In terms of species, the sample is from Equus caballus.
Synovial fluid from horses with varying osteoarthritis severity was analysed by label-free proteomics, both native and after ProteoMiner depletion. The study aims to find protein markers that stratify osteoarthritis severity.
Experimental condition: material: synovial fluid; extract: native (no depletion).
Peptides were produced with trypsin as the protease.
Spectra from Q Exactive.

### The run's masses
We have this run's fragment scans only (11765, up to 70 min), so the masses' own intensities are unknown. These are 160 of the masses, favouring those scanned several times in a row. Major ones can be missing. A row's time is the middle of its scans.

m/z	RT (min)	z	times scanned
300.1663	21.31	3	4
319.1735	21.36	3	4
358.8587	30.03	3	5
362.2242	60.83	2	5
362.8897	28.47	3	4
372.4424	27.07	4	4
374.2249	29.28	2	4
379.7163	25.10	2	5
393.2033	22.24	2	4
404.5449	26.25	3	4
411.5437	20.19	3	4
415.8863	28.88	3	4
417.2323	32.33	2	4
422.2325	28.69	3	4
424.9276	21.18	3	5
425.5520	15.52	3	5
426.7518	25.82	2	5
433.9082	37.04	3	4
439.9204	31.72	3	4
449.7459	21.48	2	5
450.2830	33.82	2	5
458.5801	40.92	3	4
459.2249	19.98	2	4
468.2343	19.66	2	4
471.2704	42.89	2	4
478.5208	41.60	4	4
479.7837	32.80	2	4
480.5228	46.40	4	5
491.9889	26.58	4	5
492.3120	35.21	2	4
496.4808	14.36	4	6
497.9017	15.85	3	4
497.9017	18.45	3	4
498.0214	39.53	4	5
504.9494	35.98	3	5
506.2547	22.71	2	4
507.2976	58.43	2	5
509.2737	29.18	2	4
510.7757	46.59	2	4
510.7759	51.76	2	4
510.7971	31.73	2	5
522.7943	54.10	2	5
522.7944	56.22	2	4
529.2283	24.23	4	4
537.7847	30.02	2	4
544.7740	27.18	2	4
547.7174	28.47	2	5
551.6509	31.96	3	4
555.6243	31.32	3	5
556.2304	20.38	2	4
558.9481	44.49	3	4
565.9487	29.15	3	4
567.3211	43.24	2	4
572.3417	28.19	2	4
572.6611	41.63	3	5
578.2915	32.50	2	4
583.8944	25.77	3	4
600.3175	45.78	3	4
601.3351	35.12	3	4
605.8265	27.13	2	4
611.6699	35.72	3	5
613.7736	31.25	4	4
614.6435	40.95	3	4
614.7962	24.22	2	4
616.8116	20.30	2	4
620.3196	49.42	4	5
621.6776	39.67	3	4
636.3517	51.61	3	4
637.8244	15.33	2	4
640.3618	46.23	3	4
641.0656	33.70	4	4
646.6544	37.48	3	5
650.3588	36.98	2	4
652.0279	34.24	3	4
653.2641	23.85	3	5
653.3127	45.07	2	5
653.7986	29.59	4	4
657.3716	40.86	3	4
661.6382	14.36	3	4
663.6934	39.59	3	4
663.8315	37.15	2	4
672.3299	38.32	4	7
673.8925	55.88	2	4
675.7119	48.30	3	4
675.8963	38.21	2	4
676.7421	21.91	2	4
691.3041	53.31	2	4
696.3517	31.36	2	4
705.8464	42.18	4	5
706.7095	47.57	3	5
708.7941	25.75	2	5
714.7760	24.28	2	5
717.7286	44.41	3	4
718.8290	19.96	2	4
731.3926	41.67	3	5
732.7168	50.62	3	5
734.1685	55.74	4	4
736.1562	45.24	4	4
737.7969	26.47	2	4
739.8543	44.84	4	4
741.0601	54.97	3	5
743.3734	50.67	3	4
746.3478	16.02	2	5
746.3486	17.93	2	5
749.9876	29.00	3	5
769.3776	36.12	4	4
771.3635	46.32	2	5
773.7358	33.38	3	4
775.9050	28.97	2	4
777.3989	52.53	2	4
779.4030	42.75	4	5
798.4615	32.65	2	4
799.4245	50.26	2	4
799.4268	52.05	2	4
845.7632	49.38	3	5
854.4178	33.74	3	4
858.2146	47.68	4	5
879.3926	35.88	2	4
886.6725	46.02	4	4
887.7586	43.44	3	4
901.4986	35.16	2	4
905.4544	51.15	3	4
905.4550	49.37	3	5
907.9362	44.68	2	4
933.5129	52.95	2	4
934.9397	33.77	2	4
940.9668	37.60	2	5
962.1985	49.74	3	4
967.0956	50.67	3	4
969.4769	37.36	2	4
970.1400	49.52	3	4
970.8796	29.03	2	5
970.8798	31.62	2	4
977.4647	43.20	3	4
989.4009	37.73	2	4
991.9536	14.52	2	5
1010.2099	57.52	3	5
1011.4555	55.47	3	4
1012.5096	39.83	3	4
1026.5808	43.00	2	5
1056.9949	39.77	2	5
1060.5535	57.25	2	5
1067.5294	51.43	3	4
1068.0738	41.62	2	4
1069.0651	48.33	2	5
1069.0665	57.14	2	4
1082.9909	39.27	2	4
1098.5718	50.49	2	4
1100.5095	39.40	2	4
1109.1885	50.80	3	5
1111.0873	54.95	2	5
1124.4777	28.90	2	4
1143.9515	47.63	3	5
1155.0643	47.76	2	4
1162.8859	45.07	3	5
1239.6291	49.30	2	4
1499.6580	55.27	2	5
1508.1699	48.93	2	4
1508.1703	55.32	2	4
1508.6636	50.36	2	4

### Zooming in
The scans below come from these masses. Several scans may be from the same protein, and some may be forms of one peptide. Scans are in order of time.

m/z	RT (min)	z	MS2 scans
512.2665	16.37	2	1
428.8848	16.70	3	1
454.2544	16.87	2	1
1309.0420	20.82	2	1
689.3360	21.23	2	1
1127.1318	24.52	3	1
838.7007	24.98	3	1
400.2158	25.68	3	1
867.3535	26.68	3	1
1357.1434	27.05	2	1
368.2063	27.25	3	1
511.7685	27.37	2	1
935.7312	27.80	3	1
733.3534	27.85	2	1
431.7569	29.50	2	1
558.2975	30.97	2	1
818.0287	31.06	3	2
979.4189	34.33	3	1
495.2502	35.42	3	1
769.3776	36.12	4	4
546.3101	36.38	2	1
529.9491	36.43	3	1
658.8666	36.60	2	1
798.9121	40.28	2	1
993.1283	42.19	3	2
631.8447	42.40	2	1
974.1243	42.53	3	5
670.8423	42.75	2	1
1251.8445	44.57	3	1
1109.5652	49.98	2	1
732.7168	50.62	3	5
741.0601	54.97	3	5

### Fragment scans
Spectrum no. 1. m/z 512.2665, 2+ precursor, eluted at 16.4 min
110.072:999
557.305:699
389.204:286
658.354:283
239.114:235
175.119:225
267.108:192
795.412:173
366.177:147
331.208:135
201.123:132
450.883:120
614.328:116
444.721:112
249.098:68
Annotated peaks: imm. H at 110.072 | y(1) at 175.119 | a(2) at 201.123 | HT internal at 239.114 | EH-H2O internal at 249.098 | EH internal at 267.108 | y(3) at 331.208 | b(3) at 366.177 | y(7)-H2O++ at 389.204 | y(5) at 557.305 | y(6) at 658.354 | y(7) at 795.412
Hits:
1) VEHTPEGVR (confidence 99%)
Protein: Alpha-1,4 glucan phosphorylase (PYGB, F6ZD04)

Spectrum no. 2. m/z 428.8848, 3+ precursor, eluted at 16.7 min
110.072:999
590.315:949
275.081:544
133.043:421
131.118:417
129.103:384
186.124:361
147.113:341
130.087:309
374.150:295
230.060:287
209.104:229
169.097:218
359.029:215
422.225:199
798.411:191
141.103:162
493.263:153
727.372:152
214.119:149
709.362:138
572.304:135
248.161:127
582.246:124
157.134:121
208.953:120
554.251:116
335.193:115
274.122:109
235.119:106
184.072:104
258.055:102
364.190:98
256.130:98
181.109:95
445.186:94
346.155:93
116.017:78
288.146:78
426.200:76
Annotated peaks: imm. H at 110.072 | y(1)-H2O at 129.103 | y(1)-NH3 at 130.087 | imm. C(cam) at 133.043 | PA-CO internal at 141.103 | y(1) at 147.113 | PA internal at 169.097 | AH-CO internal at 181.109 | NV-CO internal at 186.124 | AH internal at 209.104 | NV internal at 214.119 | HP internal at 235.119 | y(2) at 248.161 | PAS internal at 256.130 | b(2) at 274.122 | C(+57.02)N internal at 275.081 | y(3) at 335.193 | y(7)++ at 364.190 | C(+57.02)NV internal at 374.150 | y(4) at 422.225 | C(+57.02)NVA internal at 445.186 | y(5) at 493.263 | y(6)-H2O at 572.304 | y(6) at 590.315 | y(7)-H2O at 709.362 | y(7) at 727.372 | y(8) at 798.411
Hits:
1) IC(+57.02)NVAHPASSTK (confidence 99%)
Protein: Immunoglobulin heavy constant mu (IGHM, A0A5F5PLA4)

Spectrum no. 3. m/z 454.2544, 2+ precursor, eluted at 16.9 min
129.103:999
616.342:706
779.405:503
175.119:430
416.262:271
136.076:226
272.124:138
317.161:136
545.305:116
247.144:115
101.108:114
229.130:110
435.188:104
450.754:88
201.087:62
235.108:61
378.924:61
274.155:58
Annotated peaks: a(1) at 101.108 | imm. Y at 136.076 | y(1) at 175.119 | AE internal at 201.087 | y(2)-NH3 at 229.130 | YA internal at 235.108 | AEA internal at 272.124 | b(2)-H2O at 274.155 | y(4) at 416.262 | YAEA internal at 435.188 | y(5) at 545.305 | y(6) at 616.342 | y(7) at 779.405
Hits:
1) KYAEAVAR (confidence 99%)
Protein: Phosphoglycerate kinase 1 (PGK1, P00559)

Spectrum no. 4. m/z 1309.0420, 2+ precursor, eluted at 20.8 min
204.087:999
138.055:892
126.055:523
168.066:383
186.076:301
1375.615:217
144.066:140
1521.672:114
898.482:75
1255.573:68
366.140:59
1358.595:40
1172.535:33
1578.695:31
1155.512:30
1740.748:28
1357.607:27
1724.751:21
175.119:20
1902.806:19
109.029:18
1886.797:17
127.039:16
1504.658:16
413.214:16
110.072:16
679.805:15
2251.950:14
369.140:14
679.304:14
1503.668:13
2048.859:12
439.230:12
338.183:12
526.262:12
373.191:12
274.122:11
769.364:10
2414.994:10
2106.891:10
Annotated peaks: ox HexNAc fragment at 138.055 | ox HexNAc fragment at 144.066 | ox HexNAc-2H2O at 168.066 | y(1) at 175.119 | ox HexNAc-H2O at 186.076 | ox HexNAc at 204.087 | y(2) at 338.183 | ox HexHexNAc at 366.140 | b(3)-NH3 at 369.140 | y(3) at 439.230 | y(4) at 526.262 | y(6)-H2O at 769.364 | Y0 at 1172.535 | Y1 at 1375.615 | Y1+Fuc at 1521.672 | Y2 at 1578.695 | Y2+Fuc at 1724.751 | Y3 at 1740.748 | Y4 at 1902.806
Hits:
1) QEQFN(+1444.53)STYR (confidence 90%)
Protein: Immunoglobulin heavy constant mu (IGHM, A0A5F5PLA4)

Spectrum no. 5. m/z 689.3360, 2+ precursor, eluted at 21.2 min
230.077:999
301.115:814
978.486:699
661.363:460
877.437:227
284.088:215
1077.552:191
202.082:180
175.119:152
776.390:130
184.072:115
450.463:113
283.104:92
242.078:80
Annotated peaks: y(1) at 175.119 | a(2) at 202.082 | b(2) at 230.077 | b(3)-H2O at 283.104 | b(3)-NH3 at 284.088 | b(3) at 301.115 | y(6) at 661.363 | y(7) at 776.390 | y(8) at 877.437 | y(9) at 978.486 | y(10) at 1077.552
Hits:
1) NDAVTTDGVQTTR (confidence 99%)
Protein: Immmunoglobulin lambda light chain variable region (IGL, A0A0A1E406)

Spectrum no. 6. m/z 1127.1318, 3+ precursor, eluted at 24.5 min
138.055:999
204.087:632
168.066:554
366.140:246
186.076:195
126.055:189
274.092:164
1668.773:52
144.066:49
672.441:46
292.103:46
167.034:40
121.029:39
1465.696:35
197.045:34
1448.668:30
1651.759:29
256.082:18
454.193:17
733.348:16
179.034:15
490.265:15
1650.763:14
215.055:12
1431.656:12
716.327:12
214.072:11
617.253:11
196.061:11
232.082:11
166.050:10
Annotated peaks: none
Hits: no reliable match

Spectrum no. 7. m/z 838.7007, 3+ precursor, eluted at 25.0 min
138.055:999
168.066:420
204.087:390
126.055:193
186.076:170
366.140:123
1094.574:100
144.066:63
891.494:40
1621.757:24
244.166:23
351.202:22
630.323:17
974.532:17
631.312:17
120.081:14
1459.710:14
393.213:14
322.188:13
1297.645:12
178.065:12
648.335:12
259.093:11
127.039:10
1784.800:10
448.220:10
Annotated peaks: ox HexNAc fragment at 138.055 | ox HexNAc fragment at 144.066 | ox HexNAc-2H2O at 168.066 | ox HexNAc-H2O at 186.076 | ox HexNAc at 204.087 | y(2) at 244.166 | ox HexHexNAc at 366.140 | b(4) at 448.220 | b(6)-H2O at 630.323 | b(6)-NH3 at 631.312 | b(6) at 648.335 | Y0 at 891.494 | Y1 at 1094.574 | Y2 at 1297.645 | Y3 at 1459.710 | Y4 at 1621.757
Hits:
1) YAN(+1622.58)VSLPK (confidence 90%)
Protein: Serpin family A member 1 (SERPINA1, F7CYP1)

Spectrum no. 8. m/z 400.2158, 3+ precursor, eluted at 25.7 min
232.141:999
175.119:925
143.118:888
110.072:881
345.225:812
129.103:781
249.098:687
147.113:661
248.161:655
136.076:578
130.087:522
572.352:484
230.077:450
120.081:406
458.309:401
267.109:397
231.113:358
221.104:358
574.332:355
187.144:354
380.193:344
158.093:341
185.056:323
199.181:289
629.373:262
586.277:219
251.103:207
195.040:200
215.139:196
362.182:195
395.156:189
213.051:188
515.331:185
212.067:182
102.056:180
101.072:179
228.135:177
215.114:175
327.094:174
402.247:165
Annotated peaks: imm. E at 102.056 | imm. H at 110.072 | y(1)-H2O at 129.103 | y(1)-NH3 at 130.087 | y(1) at 147.113 | a(2) at 215.139 | y(2) at 248.161 | b(3)-H2O at 362.182 | b(3) at 380.193
Hits:
1) LQ(+0.98)HLEDTLTK (confidence 55%)
Protein: Serpin family A member 1 (SERPINA1, F7CYP1), if the peptide is right

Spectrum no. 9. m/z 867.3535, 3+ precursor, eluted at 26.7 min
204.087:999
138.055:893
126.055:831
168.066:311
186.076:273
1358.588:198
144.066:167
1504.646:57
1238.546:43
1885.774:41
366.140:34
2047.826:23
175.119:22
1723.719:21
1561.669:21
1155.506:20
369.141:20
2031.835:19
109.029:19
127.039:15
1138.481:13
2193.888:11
Annotated peaks: none
Hits: unidentified

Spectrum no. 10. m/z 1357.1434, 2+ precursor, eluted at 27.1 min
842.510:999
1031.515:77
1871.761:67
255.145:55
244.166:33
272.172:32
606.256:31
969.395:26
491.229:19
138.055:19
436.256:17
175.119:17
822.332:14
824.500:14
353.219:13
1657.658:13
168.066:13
Annotated peaks: y(1) at 175.119 | y(2)-NH3 at 255.145 | y(2) at 272.172 | b(8)-H2O at 824.500 | b(8) at 842.510 | y(16) at 1871.761
Hits:
1) RPLPHLGASMQAC(+57.02)GEAVYC(+57.02)DDIPR (confidence 60%)
Protein: Xanthine dehydrogenase/oxidase (LOC100054601, A0A3Q2H3V8), if the peptide is right

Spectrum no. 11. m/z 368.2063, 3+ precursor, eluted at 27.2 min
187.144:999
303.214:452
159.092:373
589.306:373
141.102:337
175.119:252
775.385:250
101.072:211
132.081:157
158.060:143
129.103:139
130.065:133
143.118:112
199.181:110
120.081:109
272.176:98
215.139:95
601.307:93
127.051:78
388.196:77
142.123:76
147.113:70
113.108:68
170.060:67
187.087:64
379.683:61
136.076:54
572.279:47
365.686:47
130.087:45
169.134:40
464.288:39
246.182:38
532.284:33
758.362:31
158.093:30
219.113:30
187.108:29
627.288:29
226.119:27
Annotated peaks: y(1)-NH3 at 158.093 | imm. W at 159.092 | y(1) at 175.119 | a(2) at 187.144 | b(2) at 215.139 | y(2) at 303.214 | y(6)-NH3++ at 379.683 | y(6)++ at 388.196 | y(4) at 532.284 | y(5)-NH3 at 572.279 | y(5) at 589.306 | y(6)-NH3 at 758.362 | y(6) at 775.385
Hits:
1) TLIWGNN(+0.98)KR (confidence 95%)
Protein: a variant or close relative of Immmunoglobulin lambda light chain variable region (IGL, A0A0A1E406)

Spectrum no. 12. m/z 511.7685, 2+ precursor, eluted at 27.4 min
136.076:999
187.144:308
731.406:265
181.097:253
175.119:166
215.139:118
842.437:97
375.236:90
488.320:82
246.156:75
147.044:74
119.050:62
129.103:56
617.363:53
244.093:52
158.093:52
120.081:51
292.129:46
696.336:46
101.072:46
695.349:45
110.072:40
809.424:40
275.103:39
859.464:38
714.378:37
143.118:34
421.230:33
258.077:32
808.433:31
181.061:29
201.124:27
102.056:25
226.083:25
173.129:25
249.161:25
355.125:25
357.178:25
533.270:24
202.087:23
Annotated peaks: imm. Q at 101.072 | imm. E at 102.056 | imm. Y at 136.076 | y(1)-NH3 at 158.093 | LS-CO internal at 173.129 | y(1) at 175.119 | LS internal at 201.124 | NE-H2O internal at 226.083 | NE internal at 244.093 | b(2)-NH3 at 275.103 | b(2) at 292.129 | NEL internal at 357.178 | y(3) at 375.236 | y(7)-H2O++ at 421.230 | y(4) at 488.320 | y(5) at 617.363 | y(6)-NH3 at 714.378 | y(6) at 731.406 | y(7)-NH3 at 842.437 | y(7) at 859.464
Hits:
1) YQNELSLR (confidence 99%)
Protein: Xanthine dehydrogenase/oxidase (LOC100054601, A0A3Q2H3V8)

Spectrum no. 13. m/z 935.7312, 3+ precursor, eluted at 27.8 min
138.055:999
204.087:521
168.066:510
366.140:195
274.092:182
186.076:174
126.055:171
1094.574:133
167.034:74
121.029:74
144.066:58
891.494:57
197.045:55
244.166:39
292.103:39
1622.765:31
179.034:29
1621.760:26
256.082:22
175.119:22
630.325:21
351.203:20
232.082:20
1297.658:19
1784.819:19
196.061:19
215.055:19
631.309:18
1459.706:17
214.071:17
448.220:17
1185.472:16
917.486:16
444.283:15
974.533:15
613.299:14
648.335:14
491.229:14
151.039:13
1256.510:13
Annotated peaks: ox HexNAc fragment at 138.055 | ox HexNAc fragment at 144.066 | ox HexNAc-2H2O at 168.066 | ox HexNAc-H2O at 186.076 | ox HexNAc at 204.087 | y(2) at 244.166 | ox NeuAc-H2O at 274.092 | ox NeuAc at 292.103 | ox HexHexNAc at 366.140 | y(4) at 444.283 | b(4) at 448.220 | b(6)-H2O at 630.325 | b(6)-NH3 at 631.309 | b(6) at 648.335 | Y0 at 891.494 | Y1 at 1094.574 | Y2 at 1297.658 | Y3 at 1459.706 | Y4 at 1621.760 | Y4 isotope at 1622.765
Hits:
1) YAN(+1913.68)VSLPK (confidence 90%)
Protein: Serpin family A member 1 (SERPINA1, F7CYP1)

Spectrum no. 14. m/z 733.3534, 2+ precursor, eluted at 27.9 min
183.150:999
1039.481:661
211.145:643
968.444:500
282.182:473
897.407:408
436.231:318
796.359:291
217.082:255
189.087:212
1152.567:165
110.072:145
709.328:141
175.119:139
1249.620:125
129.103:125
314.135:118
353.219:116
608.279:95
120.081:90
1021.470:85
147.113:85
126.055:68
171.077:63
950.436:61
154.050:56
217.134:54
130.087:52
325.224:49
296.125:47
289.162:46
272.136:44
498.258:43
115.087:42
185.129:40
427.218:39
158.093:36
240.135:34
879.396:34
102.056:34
Annotated peaks: imm. E at 102.056 | imm. F at 120.081 | y(1)-NH3 at 158.093 | y(1) at 175.119 | PL-CO internal at 183.150 | LA internal at 185.129 | a(2) at 189.087 | PL internal at 211.145 | b(2) at 217.082 | y(2)-NH3 at 272.136 | PLA internal at 282.182 | y(2) at 289.162 | b(3)-H2O at 296.125 | b(3) at 314.135 | PLAA internal at 353.219 | b(4) at 427.218 | y(3) at 436.231 | b(5) at 498.258 | y(5) at 608.279 | y(6) at 709.328 | y(7) at 796.359 | y(8)-H2O at 879.396 | y(8) at 897.407 | y(9)-H2O at 950.436 | y(9) at 968.444 | y(10)-H2O at 1021.470 | y(10) at 1039.481 | y(11) at 1152.567 | y(12) at 1249.620
Hits:
1) SEPLAATSTGDFNR (confidence 99%)
Protein: Thrombospondin-4 (THBS4, F7E0P3)

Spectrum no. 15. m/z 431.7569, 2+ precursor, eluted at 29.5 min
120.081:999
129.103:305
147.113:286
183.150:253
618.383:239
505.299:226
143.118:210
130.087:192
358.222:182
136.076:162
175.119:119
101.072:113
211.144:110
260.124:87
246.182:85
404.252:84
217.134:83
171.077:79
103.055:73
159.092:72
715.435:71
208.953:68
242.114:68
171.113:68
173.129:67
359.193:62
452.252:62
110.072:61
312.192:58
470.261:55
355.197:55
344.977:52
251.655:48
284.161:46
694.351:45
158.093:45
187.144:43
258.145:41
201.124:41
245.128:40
Annotated peaks: imm. F at 120.081 | y(1)-H2O at 129.103 | y(1)-NH3 at 130.087 | AV-CO internal at 143.118 | y(1) at 147.113 | AV internal at 171.113 | PL-CO internal at 183.150 | PL internal at 211.144 | a(2) at 217.134 | TSA-H2O internal at 242.114 | b(2) at 245.128 | y(2) at 246.182 | SAV internal at 258.145 | TSA internal at 260.124 | PLT internal at 312.192 | y(7)++ at 358.222 | TSAV internal at 359.193 | y(4) at 404.252 | PLTSA internal at 470.261 | y(5) at 505.299 | y(6) at 618.383 | y(7) at 715.435
Hits:
1) FPLTSAVK (confidence 99%)
Protein: Chitinase-3-like protein 1 (CHI3L1, A0A3Q2LG11)

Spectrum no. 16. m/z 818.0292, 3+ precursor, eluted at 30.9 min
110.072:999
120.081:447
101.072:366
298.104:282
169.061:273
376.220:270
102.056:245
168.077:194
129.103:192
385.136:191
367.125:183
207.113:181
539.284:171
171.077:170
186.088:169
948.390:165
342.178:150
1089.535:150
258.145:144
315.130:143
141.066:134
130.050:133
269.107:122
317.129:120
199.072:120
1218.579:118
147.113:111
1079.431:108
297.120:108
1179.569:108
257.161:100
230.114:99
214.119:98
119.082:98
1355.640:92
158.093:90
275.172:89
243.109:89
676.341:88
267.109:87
Annotated peaks: none
Hits: no reliable match

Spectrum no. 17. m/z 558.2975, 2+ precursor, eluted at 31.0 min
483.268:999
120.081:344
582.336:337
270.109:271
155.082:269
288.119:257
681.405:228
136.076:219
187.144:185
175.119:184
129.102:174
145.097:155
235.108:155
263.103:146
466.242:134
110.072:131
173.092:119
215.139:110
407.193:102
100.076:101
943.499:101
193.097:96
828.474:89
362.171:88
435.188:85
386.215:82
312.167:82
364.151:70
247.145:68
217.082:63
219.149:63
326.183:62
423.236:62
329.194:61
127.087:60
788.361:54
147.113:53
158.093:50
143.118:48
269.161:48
Annotated peaks: imm. F at 120.081 | a(2) at 145.097 | b(2)-H2O at 155.082 | y(1)-NH3 at 158.093 | b(2) at 173.092 | y(1) at 175.119 | TD internal at 217.082 | FV-CO internal at 219.149 | DF-CO internal at 235.108 | FV internal at 247.145 | DF internal at 263.103 | b(3)-H2O at 270.109 | b(3) at 288.119 | y(3)-NH3 at 312.167 | y(3) at 329.194 | DFV internal at 362.171 | TDF internal at 364.151 | y(4) at 386.215 | a(4) at 407.193 | b(4) at 435.188 | y(5)-NH3 at 466.242 | y(5) at 483.268 | y(6) at 582.336 | y(7) at 681.405 | y(8) at 828.474 | y(9) at 943.499
Hits:
1) ATDFVVPGPGR (confidence 99%)
Protein: isocitrate dehydrogenase (NADP(+)) (IDH1, A0A9L0TM63)

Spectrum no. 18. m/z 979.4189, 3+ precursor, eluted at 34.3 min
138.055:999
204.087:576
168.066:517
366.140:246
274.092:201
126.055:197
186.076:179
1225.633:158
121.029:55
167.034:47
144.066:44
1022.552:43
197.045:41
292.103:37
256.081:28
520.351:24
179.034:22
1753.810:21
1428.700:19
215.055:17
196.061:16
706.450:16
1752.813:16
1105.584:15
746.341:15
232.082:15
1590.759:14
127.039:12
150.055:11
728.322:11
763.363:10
Annotated peaks: ox HexNAc fragment at 138.055 | ox HexNAc fragment at 144.066 | ox HexNAc-2H2O at 168.066 | ox HexNAc-H2O at 186.076 | ox HexNAc at 204.087 | ox NeuAc-H2O at 274.092 | ox NeuAc at 292.103 | ox HexHexNAc at 366.140 | y(4) at 520.351 | y(6) at 706.450 | b(7)-NH3 at 746.341 | b(7) at 763.363 | Y0 at 1022.552 | Y1 at 1225.633 | Y2 at 1428.700 | Y3 at 1590.759 | Y4 at 1752.813 | Y4 isotope at 1753.810
Hits:
1) SN(+1913.68)DSVFLIK (confidence 90%)
Protein: Hemopexin (HPX, F6X1I8)

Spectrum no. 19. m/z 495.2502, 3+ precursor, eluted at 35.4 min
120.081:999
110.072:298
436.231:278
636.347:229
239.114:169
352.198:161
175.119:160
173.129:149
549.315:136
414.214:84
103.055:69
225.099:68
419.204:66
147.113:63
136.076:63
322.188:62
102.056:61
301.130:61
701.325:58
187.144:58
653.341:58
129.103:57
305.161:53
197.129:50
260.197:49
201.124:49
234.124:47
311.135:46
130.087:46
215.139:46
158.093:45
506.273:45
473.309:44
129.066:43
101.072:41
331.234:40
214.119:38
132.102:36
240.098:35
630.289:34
Annotated peaks: imm. E at 102.056 | imm. H at 110.072 | imm. F at 120.081 | imm. Y at 136.076 | y(1)-NH3 at 158.093 | SI-CO internal at 173.129 | y(1) at 175.119 | SI internal at 201.124 | HS internal at 225.099 | YH internal at 301.130 | y(2)-NH3 at 305.161 | y(2) at 322.188 | b(3) at 414.214 | y(3)-NH3 at 419.204 | y(3) at 436.231 | y(4) at 549.315 | b(5) at 630.289 | y(5) at 636.347 | b(6) at 701.325
Hits:
1) LYHSEAFSINFR (confidence 99%)
Protein: Alpha-1-antiproteinase 2 (P38029)

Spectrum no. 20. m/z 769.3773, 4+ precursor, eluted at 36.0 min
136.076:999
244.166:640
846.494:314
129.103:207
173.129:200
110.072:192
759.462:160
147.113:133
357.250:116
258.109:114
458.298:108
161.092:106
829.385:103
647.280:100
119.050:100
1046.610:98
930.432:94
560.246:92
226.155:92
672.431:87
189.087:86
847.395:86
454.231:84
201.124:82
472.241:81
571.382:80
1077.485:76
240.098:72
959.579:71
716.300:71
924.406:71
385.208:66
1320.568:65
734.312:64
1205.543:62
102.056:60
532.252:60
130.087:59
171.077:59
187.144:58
Annotated peaks: imm. E at 102.056 | imm. H at 110.072 | y(1)-H2O at 129.103 | y(1)-NH3 at 130.087 | imm. Y at 136.076 | y(1) at 147.113 | a(2) at 161.092 | b(2)-H2O at 171.077 | SL-CO internal at 173.129 | b(2) at 189.087 | SL internal at 201.124 | y(2)-H2O at 226.155 | y(2) at 244.166 | b(3)-H2O at 258.109 | y(3) at 357.250 | y(4) at 458.298 | LTEQ internal at 472.241 | a(5) at 532.252 | b(5) at 560.246 | y(5) at 571.382 | b(6) at 647.280 | y(6) at 672.431 | b(7)-H2O at 716.300 | b(7) at 734.312 | y(7) at 759.462 | b(8)-H2O at 829.385 | y(8) at 846.494 | b(8) at 847.395 | b(17)-H2O++ at 924.406 | b(9)-H2O at 930.432 | y(9) at 959.579 | y(10) at 1046.610 | b(10) at 1077.485 | b(11) at 1205.543 | b(12) at 1320.568
Hits:
1) TSSFHSSLTEQDSKDNTYSLSSTLTLPK (confidence 99%)
Protein: Ig-like domain-containing protein (A0A3Q2LJM7)

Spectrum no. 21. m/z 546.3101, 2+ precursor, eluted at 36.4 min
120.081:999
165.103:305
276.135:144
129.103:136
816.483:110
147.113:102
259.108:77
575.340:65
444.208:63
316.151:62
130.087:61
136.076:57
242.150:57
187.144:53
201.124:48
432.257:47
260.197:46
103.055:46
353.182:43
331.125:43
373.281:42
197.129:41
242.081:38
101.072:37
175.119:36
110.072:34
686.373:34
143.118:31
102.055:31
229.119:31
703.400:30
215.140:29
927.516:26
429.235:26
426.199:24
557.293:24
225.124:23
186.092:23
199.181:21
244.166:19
Annotated peaks: imm. Q at 101.072 | imm. F at 120.081 | y(1)-H2O at 129.103 | y(1)-NH3 at 130.087 | y(1) at 147.113 | DL-CO internal at 201.124 | DL internal at 229.119 | QL internal at 242.150 | b(2)-NH3 at 259.108 | y(2) at 260.197 | b(2) at 276.135 | SDL internal at 316.151 | QSD internal at 331.125 | y(3) at 373.281 | SDLL internal at 429.235 | LQSD internal at 444.208 | y(5) at 575.340 | y(6)-NH3 at 686.373 | y(6) at 703.400 | y(7) at 816.483 | y(8)-NH3 at 927.516
Hits:
1) FQLQSDLLK (confidence 99%)
Protein: Galactose mutarotase (GALM, A0A9L0SBB2)

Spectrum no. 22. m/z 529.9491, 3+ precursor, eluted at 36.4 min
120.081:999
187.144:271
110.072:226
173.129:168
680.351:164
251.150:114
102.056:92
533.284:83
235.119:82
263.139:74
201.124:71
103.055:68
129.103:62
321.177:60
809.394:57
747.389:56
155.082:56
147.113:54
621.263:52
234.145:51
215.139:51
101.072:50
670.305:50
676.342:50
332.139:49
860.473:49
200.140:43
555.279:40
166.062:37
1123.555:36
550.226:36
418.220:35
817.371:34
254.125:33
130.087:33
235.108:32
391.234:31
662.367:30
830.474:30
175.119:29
Annotated peaks: imm. E at 102.056 | imm. H at 110.072 | imm. F at 120.081 | a(2) at 187.144 | b(2) at 215.139 | LH internal at 251.150 | y(2) at 263.139 | FNR internal at 418.220 | y(4) at 533.284 | b(6)-H2O at 662.367 | y(5) at 680.351 | y(6) at 809.394 | y(9) at 1123.555
Hits:
1) TLLHTNVEFNRPF (confidence 99%)
Protein: Serpin family A member 1 (SERPINA1, F7CYP1)

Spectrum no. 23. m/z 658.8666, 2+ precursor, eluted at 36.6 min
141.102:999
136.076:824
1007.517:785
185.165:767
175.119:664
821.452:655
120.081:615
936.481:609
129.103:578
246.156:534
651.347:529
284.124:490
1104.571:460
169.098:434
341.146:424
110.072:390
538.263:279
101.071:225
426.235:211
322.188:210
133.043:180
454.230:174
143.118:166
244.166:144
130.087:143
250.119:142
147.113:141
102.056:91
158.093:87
Annotated peaks: imm. E at 102.056 | imm. Y at 136.076 | PA-CO internal at 141.102 | y(1)-NH3 at 158.093 | PA internal at 169.098 | y(1) at 175.119 | a(2) at 185.165 | y(2) at 246.156 | PAD internal at 284.124 | PADG internal at 341.146 | PADGI internal at 454.230 | y(4) at 538.263 | y(5) at 651.347 | y(7) at 821.452 | y(8) at 936.481 | y(9) at 1007.517 | y(10) at 1104.571
Hits:
1) LVPADGILYEAR (confidence 99%)
Protein: Thymidine phosphorylase (TYMP, A0A9L0T2D6)

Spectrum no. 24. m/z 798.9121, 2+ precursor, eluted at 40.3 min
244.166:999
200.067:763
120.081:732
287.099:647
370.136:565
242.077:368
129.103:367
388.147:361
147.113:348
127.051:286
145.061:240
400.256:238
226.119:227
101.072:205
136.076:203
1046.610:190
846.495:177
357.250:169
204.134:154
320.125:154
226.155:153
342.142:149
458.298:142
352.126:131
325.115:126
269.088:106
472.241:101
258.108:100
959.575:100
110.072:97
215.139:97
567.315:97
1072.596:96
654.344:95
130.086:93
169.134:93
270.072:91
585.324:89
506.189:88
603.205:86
Relative to scan 20, this peptide measures about 1477.67 Da lighter. Recurring here: that scan's y(1), y(2), y(3), y(4), y(8), y(9) and y(10).
Annotated peaks: y(1)-H2O at 129.103 | y(1)-NH3 at 130.086 | imm. Y at 136.076 | a(1) at 145.061 | y(1) at 147.113 | TL internal at 215.139 | y(2)-H2O at 226.155 | y(2) at 244.166 | b(2)-H2O at 269.088 | b(2)-NH3 at 270.072 | b(2) at 287.099 | y(3) at 357.250 | b(3)-H2O at 370.136 | b(3) at 388.147 | y(4) at 458.298 | y(8) at 846.495 | y(9) at 959.575 | y(10) at 1046.610
Hits:
1) (+57.02)-DNTYSLSSTLTLPK (confidence 60%)
2) D(+57.02)NTYSLSSTLTLPK (confidence 15%)
Protein: Ig-like domain-containing protein (A0A3Q2LJM7), if the peptide is right

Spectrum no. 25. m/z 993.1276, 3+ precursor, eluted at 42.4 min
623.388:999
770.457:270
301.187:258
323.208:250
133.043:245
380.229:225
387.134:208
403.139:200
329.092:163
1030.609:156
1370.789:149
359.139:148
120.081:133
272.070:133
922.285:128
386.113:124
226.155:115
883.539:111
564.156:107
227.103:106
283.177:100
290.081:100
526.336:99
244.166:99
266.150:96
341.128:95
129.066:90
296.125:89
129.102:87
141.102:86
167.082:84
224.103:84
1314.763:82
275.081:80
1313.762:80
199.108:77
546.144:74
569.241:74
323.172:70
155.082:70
Annotated peaks: imm. F at 120.081 | y(1)-H2O at 129.102 | imm. C(cam) at 133.043 | GP internal at 155.082 | PT internal at 199.108 | y(2)-H2O at 226.155 | PE internal at 227.103 | y(2) at 244.166 | b(2)-H2O at 272.070 | C(+57.02)GG internal at 275.081 | PK(+57.02) internal at 283.177 | b(2) at 290.081 | b(3)-H2O at 329.092 | C(+57.02)PT-H2O internal at 341.128 | C(+57.02)PT internal at 359.139 | PPK(+57.02) internal at 380.229 | b(4)-H2O at 386.113 | C(+57.02)PE internal at 387.134 | y(4) at 526.336 | b(5)-H2O at 546.144 | b(5) at 564.156 | y(5) at 623.388 | y(6) at 770.457 | y(7) at 883.539 | b(8) at 922.285 | y(8) at 1030.609 | y(11) at 1313.762 | y(11) isotope at 1314.763 | y(12) at 1370.789
Hits:
1) EC(+57.02)GGC(+57.02)PTC(+57.02)PEC(+57.02)LSVGPSVFIFPPK(+57.02)PK (confidence 35%)
Protein: a variant or close relative of Immunoglobulin heavy constant mu (IGHM, A0A5F5PLA4), if the peptide is right

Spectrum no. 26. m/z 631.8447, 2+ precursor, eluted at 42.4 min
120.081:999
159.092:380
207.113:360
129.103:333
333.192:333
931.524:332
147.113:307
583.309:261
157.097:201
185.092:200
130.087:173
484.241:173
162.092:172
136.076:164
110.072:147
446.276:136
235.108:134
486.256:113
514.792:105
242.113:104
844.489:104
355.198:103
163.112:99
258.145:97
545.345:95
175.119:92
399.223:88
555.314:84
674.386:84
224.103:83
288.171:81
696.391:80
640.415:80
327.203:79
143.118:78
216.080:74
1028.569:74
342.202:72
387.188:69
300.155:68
Annotated peaks: imm. F at 120.081 | y(1)-H2O at 129.103 | y(1)-NH3 at 130.087 | y(1) at 147.113 | SP-CO internal at 157.097 | imm. W at 159.092 | SP internal at 185.092 | a(2) at 207.113 | PSG-H2O internal at 224.103 | b(2) at 235.108 | PSG internal at 242.113 | SGL internal at 258.145 | GLE internal at 300.155 | y(2) at 333.192 | LEV internal at 342.202 | PSGL internal at 355.198 | SGLE internal at 387.188 | GLEV internal at 399.223 | y(3) at 446.276 | PSGLE internal at 484.241 | y(9)++ at 514.792 | y(4) at 545.345 | PSGLEV internal at 583.309 | y(5) at 674.386 | y(7) at 844.489 | y(8) at 931.524 | y(9) at 1028.569
Hits:
1) FSPSGLEVIWK (confidence 99%)
Protein: Immmunoglobulin lambda light chain variable region (IGL, A0A0A1E406)

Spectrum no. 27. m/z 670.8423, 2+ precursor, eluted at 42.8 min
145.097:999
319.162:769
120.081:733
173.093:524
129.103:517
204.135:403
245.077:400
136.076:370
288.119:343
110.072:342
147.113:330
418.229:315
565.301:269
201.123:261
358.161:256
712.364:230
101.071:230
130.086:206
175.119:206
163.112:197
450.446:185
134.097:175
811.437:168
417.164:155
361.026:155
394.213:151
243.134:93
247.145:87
Annotated peaks: imm. F at 120.081 | y(1)-H2O at 129.103 | y(1)-NH3 at 130.086 | a(2) at 145.097 | y(1) at 147.113 | b(2) at 173.093 | y(2) at 204.135 | EL internal at 243.134 | DE internal at 245.077 | VF internal at 247.145 | b(3) at 288.119 | y(3) at 319.162 | DEL internal at 358.161 | VFF internal at 394.213 | b(4) at 417.164 | y(4) at 418.229 | y(5) at 565.301 | y(6) at 712.364 | y(7) at 811.437
Hits:
1) TADELVFFVN(+0.98)GK (confidence 99%)
Protein: Xanthine dehydrogenase/oxidase (LOC100054601, A0A3Q2H3V8)

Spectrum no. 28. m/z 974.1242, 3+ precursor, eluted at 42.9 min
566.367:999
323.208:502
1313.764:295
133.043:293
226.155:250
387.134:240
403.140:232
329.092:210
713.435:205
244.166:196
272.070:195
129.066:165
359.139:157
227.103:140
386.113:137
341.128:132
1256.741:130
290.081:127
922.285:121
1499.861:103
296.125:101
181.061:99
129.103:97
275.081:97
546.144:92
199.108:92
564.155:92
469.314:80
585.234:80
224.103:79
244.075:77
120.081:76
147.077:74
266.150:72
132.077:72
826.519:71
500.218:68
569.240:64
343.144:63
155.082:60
Annotated peaks: imm. F at 120.081 | y(1)-H2O at 129.103 | imm. C(cam) at 133.043 | GP internal at 155.082 | PT internal at 199.108 | y(2)-H2O at 226.155 | PE internal at 227.103 | y(2) at 244.166 | b(2)-H2O at 272.070 | C(+57.02)GG internal at 275.081 | b(2) at 290.081 | PPK internal at 323.208 | b(3)-H2O at 329.092 | C(+57.02)PT-H2O internal at 341.128 | C(+57.02)PT internal at 359.139 | b(4)-H2O at 386.113 | C(+57.02)PE internal at 387.134 | y(4) at 469.314 | PEC(+57.02)L internal at 500.218 | b(5)-H2O at 546.144 | b(5) at 564.155 | y(5) at 566.367 | PTC(+57.02)PE internal at 585.234 | y(6) at 713.435 | y(7) at 826.519 | b(8) at 922.285 | y(11) at 1256.741 | y(12) at 1313.764 | y(14) at 1499.861
Hits:
1) EC(+57.02)GGC(+57.02)PTC(+57.02)PEC(+57.02)LSVGPSVFIFPPKPK (confidence 90%)
Protein: a variant or close relative of Immunoglobulin heavy constant mu (IGHM, A0A5F5PLA4)

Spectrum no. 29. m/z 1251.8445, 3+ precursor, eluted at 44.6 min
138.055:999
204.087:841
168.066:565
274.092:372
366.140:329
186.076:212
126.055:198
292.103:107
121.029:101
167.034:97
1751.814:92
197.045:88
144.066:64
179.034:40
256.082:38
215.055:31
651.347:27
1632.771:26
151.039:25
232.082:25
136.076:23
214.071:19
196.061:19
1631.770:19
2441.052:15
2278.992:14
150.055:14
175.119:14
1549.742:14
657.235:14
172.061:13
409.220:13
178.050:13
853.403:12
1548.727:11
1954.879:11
Annotated peaks: imm. Y at 136.076 | ox HexNAc fragment at 138.055 | ox HexNAc fragment at 144.066 | ox HexNAc-2H2O at 168.066 | y(1) at 175.119 | ox HexNAc-H2O at 186.076 | ox HexNAc at 204.087 | ox NeuAc-H2O at 274.092 | ox NeuAc at 292.103 | ox HexHexNAc at 366.140 | y(3) at 409.220 | y(5) at 651.347 | ox HexHexNAcNeuAc at 657.235 | y(7) at 853.403 | Y0 at 1548.727 | Y0 isotope at 1549.742 | Y1 at 1751.814 | Y2 at 1954.879 | Y4 at 2278.992 | Y5 at 2441.052
Hits:
1) AAYYN(+2204.77)LSDEISFR (confidence 90%)
Protein: Complement factor B (CFB, A0A3Q2IDD2)

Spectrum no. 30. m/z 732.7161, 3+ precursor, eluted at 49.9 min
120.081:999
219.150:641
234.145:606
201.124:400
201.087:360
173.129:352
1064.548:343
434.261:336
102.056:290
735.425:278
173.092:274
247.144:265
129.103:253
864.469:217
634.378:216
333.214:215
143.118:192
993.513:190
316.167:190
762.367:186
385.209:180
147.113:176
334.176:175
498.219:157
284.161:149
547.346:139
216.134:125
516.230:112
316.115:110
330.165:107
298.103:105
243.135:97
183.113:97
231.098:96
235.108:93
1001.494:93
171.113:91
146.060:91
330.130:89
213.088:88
Annotated peaks: imm. E at 102.056 | imm. F at 120.081 | y(1)-H2O at 129.103 | GI-CO internal at 143.118 | y(1) at 147.113 | GI internal at 171.113 | EA-CO internal at 173.092 | SL-CO internal at 173.129 | SL-H2O internal at 183.113 | EA internal at 201.087 | SL internal at 201.124 | ET-H2O internal at 213.088 | y(2)-H2O at 216.134 | a(2) at 219.150 | ET internal at 231.098 | y(2) at 234.145 | FS internal at 235.108 | LE internal at 243.135 | b(2) at 247.144 | EAD-H2O internal at 298.103 | EAD internal at 316.115 | b(3)-H2O at 316.167 | AEE internal at 330.130 | SLE internal at 330.165 | y(3) at 333.214 | b(3) at 334.176 | y(4) at 434.261 | y(5) at 547.346 | y(6) at 634.378 | y(7) at 735.425 | b(7) at 762.367 | y(8) at 864.469 | y(9) at 993.513 | b(10)-H2O at 1001.494 | y(10) at 1064.548
Hits:
1) VFSLEADLSGIAEETSLTVSK (confidence 99%)
Protein: Serpin family A member 1 (SERPINA1, F7CYP1)

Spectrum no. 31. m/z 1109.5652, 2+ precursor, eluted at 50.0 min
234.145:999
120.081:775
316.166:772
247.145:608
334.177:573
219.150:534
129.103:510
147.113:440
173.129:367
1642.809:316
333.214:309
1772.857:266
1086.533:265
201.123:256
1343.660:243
Annotated peaks: imm. F at 120.081 | y(1)-H2O at 129.103 | y(1) at 147.113 | SL-CO internal at 173.129 | SL internal at 201.123 | a(2) at 219.150 | y(2) at 234.145 | b(2) at 247.145 | b(3)-H2O at 316.166 | y(3) at 333.214 | b(3) at 334.177 | y(10) at 1086.533 | y(13) at 1343.660 | y(16) at 1642.809
Hits:
1) VFSLEADLSGIAEETSLTVSK plus a sodium ion in place of a proton (+21.982 Da), site not determined (confidence 40%)
Protein: Serpin family A member 1 (SERPINA1, F7CYP1), if the peptide is right

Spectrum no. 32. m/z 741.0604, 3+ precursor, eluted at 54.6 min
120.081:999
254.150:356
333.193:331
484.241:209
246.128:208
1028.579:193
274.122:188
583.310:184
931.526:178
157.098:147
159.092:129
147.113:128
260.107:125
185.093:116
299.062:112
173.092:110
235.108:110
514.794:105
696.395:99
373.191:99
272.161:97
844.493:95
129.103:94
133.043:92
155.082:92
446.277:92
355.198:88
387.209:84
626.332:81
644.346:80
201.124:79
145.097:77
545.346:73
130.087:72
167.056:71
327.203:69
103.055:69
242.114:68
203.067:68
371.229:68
Against scan 26, the neutral mass is about 958.48 Da heavier. The peaks in common include scan 26's y(1), y(2), y(3), y(4), y(7), y(8), y(9) and y(9)++.
Annotated peaks: imm. F at 120.081 | y(1)-H2O at 129.103 | y(1)-NH3 at 130.087 | imm. C(cam) at 133.043 | a(2) at 145.097 | y(1) at 147.113 | b(2)-H2O at 155.082 | SP-CO internal at 157.098 | imm. W at 159.092 | b(2) at 173.092 | SP internal at 185.093 | TV internal at 201.124 | SD internal at 203.067 | FS internal at 235.108 | PSG internal at 242.114 | C(+57.02)L-CO internal at 246.128 | b(3)-H2O at 254.150 | VC(+57.02) internal at 260.107 | b(3) at 272.161 | C(+57.02)L internal at 274.122 | y(2) at 333.193 | PSGL internal at 355.198 | b(4) at 371.229 | VC(+57.02)L internal at 373.191 | C(+57.02)LI internal at 387.209 | y(3) at 446.277 | PSGLE internal at 484.241 | y(9)++ at 514.794 | y(4) at 545.346 | PSGLEV internal at 583.310 | b(6)-H2O at 626.332 | b(6) at 644.346 | y(7) at 844.493 | y(8) at 931.526 | y(9) at 1028.579
Hits:
1) ATVVC(+57.02)LISDFSPSGLEVIWK (confidence 99%)
Protein: Immmunoglobulin lambda light chain variable region (IGL, A0A0A1E406)

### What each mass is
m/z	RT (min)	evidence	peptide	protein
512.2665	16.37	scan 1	VEHTPEGVR	PYGB
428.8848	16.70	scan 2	IC(+57.02)NVAHPASSTK	IGHM
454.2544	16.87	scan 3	KYAEAVAR	PGK1
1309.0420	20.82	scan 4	QEQFN(+1444.53)STYR	IGHM
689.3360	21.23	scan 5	NDAVTTDGVQTTR	IGL
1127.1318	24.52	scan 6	unassigned	-
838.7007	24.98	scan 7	YAN(+1622.58)VSLPK	SERPINA1
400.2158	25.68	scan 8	LQ(+0.98)HLEDTLTK (uncertain)	SERPINA1, if the peptide is right
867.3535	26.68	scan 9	unassigned	-
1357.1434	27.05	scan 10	RPLPHLGASMQAC(+57.02)GEAVYC(+57.02)DDIPR (uncertain)	Xanthine dehydrogenase/oxidase (A0A3Q2H3V8), if the peptide is right
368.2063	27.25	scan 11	TLIWGNN(+0.98)KR	a variant or close relative of IGL
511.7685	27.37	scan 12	YQNELSLR	Xanthine dehydrogenase/oxidase (A0A3Q2H3V8)
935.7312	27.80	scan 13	YAN(+1913.68)VSLPK	SERPINA1
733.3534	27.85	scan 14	SEPLAATSTGDFNR	THBS4
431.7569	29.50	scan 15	FPLTSAVK	CHI3L1
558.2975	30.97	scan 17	ATDFVVPGPGR	IDH1
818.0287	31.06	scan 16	unassigned	-
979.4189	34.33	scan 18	SN(+1913.68)DSVFLIK	HPX
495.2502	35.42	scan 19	LYHSEAFSINFR	Alpha-1-antiproteinase 2 (P38029)
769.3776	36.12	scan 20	TSSFHSSLTEQDSKDNTYSLSSTLTLPK	Ig-like domain-containing protein (A0A3Q2LJM7)
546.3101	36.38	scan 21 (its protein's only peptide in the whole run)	FQLQSDLLK	GALM (rests on one peptide)
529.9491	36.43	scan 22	TLLHTNVEFNRPF	SERPINA1
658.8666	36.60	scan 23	LVPADGILYEAR	TYMP
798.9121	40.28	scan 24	(+57.02)-DNTYSLSSTLTLPK (uncertain)	Ig-like domain-containing protein (A0A3Q2LJM7), if the peptide is right
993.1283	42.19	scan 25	EC(+57.02)GGC(+57.02)PTC(+57.02)PEC(+57.02)LSVGPSVFIFPPK(+57.02)PK (only a guess)	a variant or close relative of IGHM, if the peptide is right
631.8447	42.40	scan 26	FSPSGLEVIWK	IGL
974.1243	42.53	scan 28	EC(+57.02)GGC(+57.02)PTC(+57.02)PEC(+57.02)LSVGPSVFIFPPKPK	a variant or close relative of IGHM
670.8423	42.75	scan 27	TADELVFFVN(+0.98)GK	Xanthine dehydrogenase/oxidase (A0A3Q2H3V8)
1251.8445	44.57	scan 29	AAYYN(+2204.77)LSDEISFR	CFB
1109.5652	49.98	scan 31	VFSLEADLSGIAEETSLTVSK with a sodium ion in place of a proton (+21.982 Da); the site is not settled (only a guess)	SERPINA1, if the peptide is right
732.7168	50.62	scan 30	VFSLEADLSGIAEETSLTVSK	SERPINA1
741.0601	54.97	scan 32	ATVVC(+57.02)LISDFSPSGLEVIWK	IGL

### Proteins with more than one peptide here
- Scans 2, 4 and 28: 3 peptides of Immunoglobulin heavy constant mu (IGHM, A0A5F5PLA4) or of its close relatives. Scan 25 may belong here too.
- Scans 5, 11, 26 and 32: 4 peptides of Immmunoglobulin lambda light chain variable region (IGL, A0A0A1E406) or of its close relatives.
- Scans 7, 13, 22 and 30: 3 peptides of Serpin family A member 1 (SERPINA1, F7CYP1). These scans cover residues 310-317, 338-358 and 385-397 of its 421 residues. Scans 8 and 31 may belong here too.
- Scans 12 and 27: 2 peptides of Xanthine dehydrogenase/oxidase (LOC100054601, A0A3Q2H3V8). These scans cover residues 2-13 and 601-608 of its 1334 residues. Scan 10 may belong here too.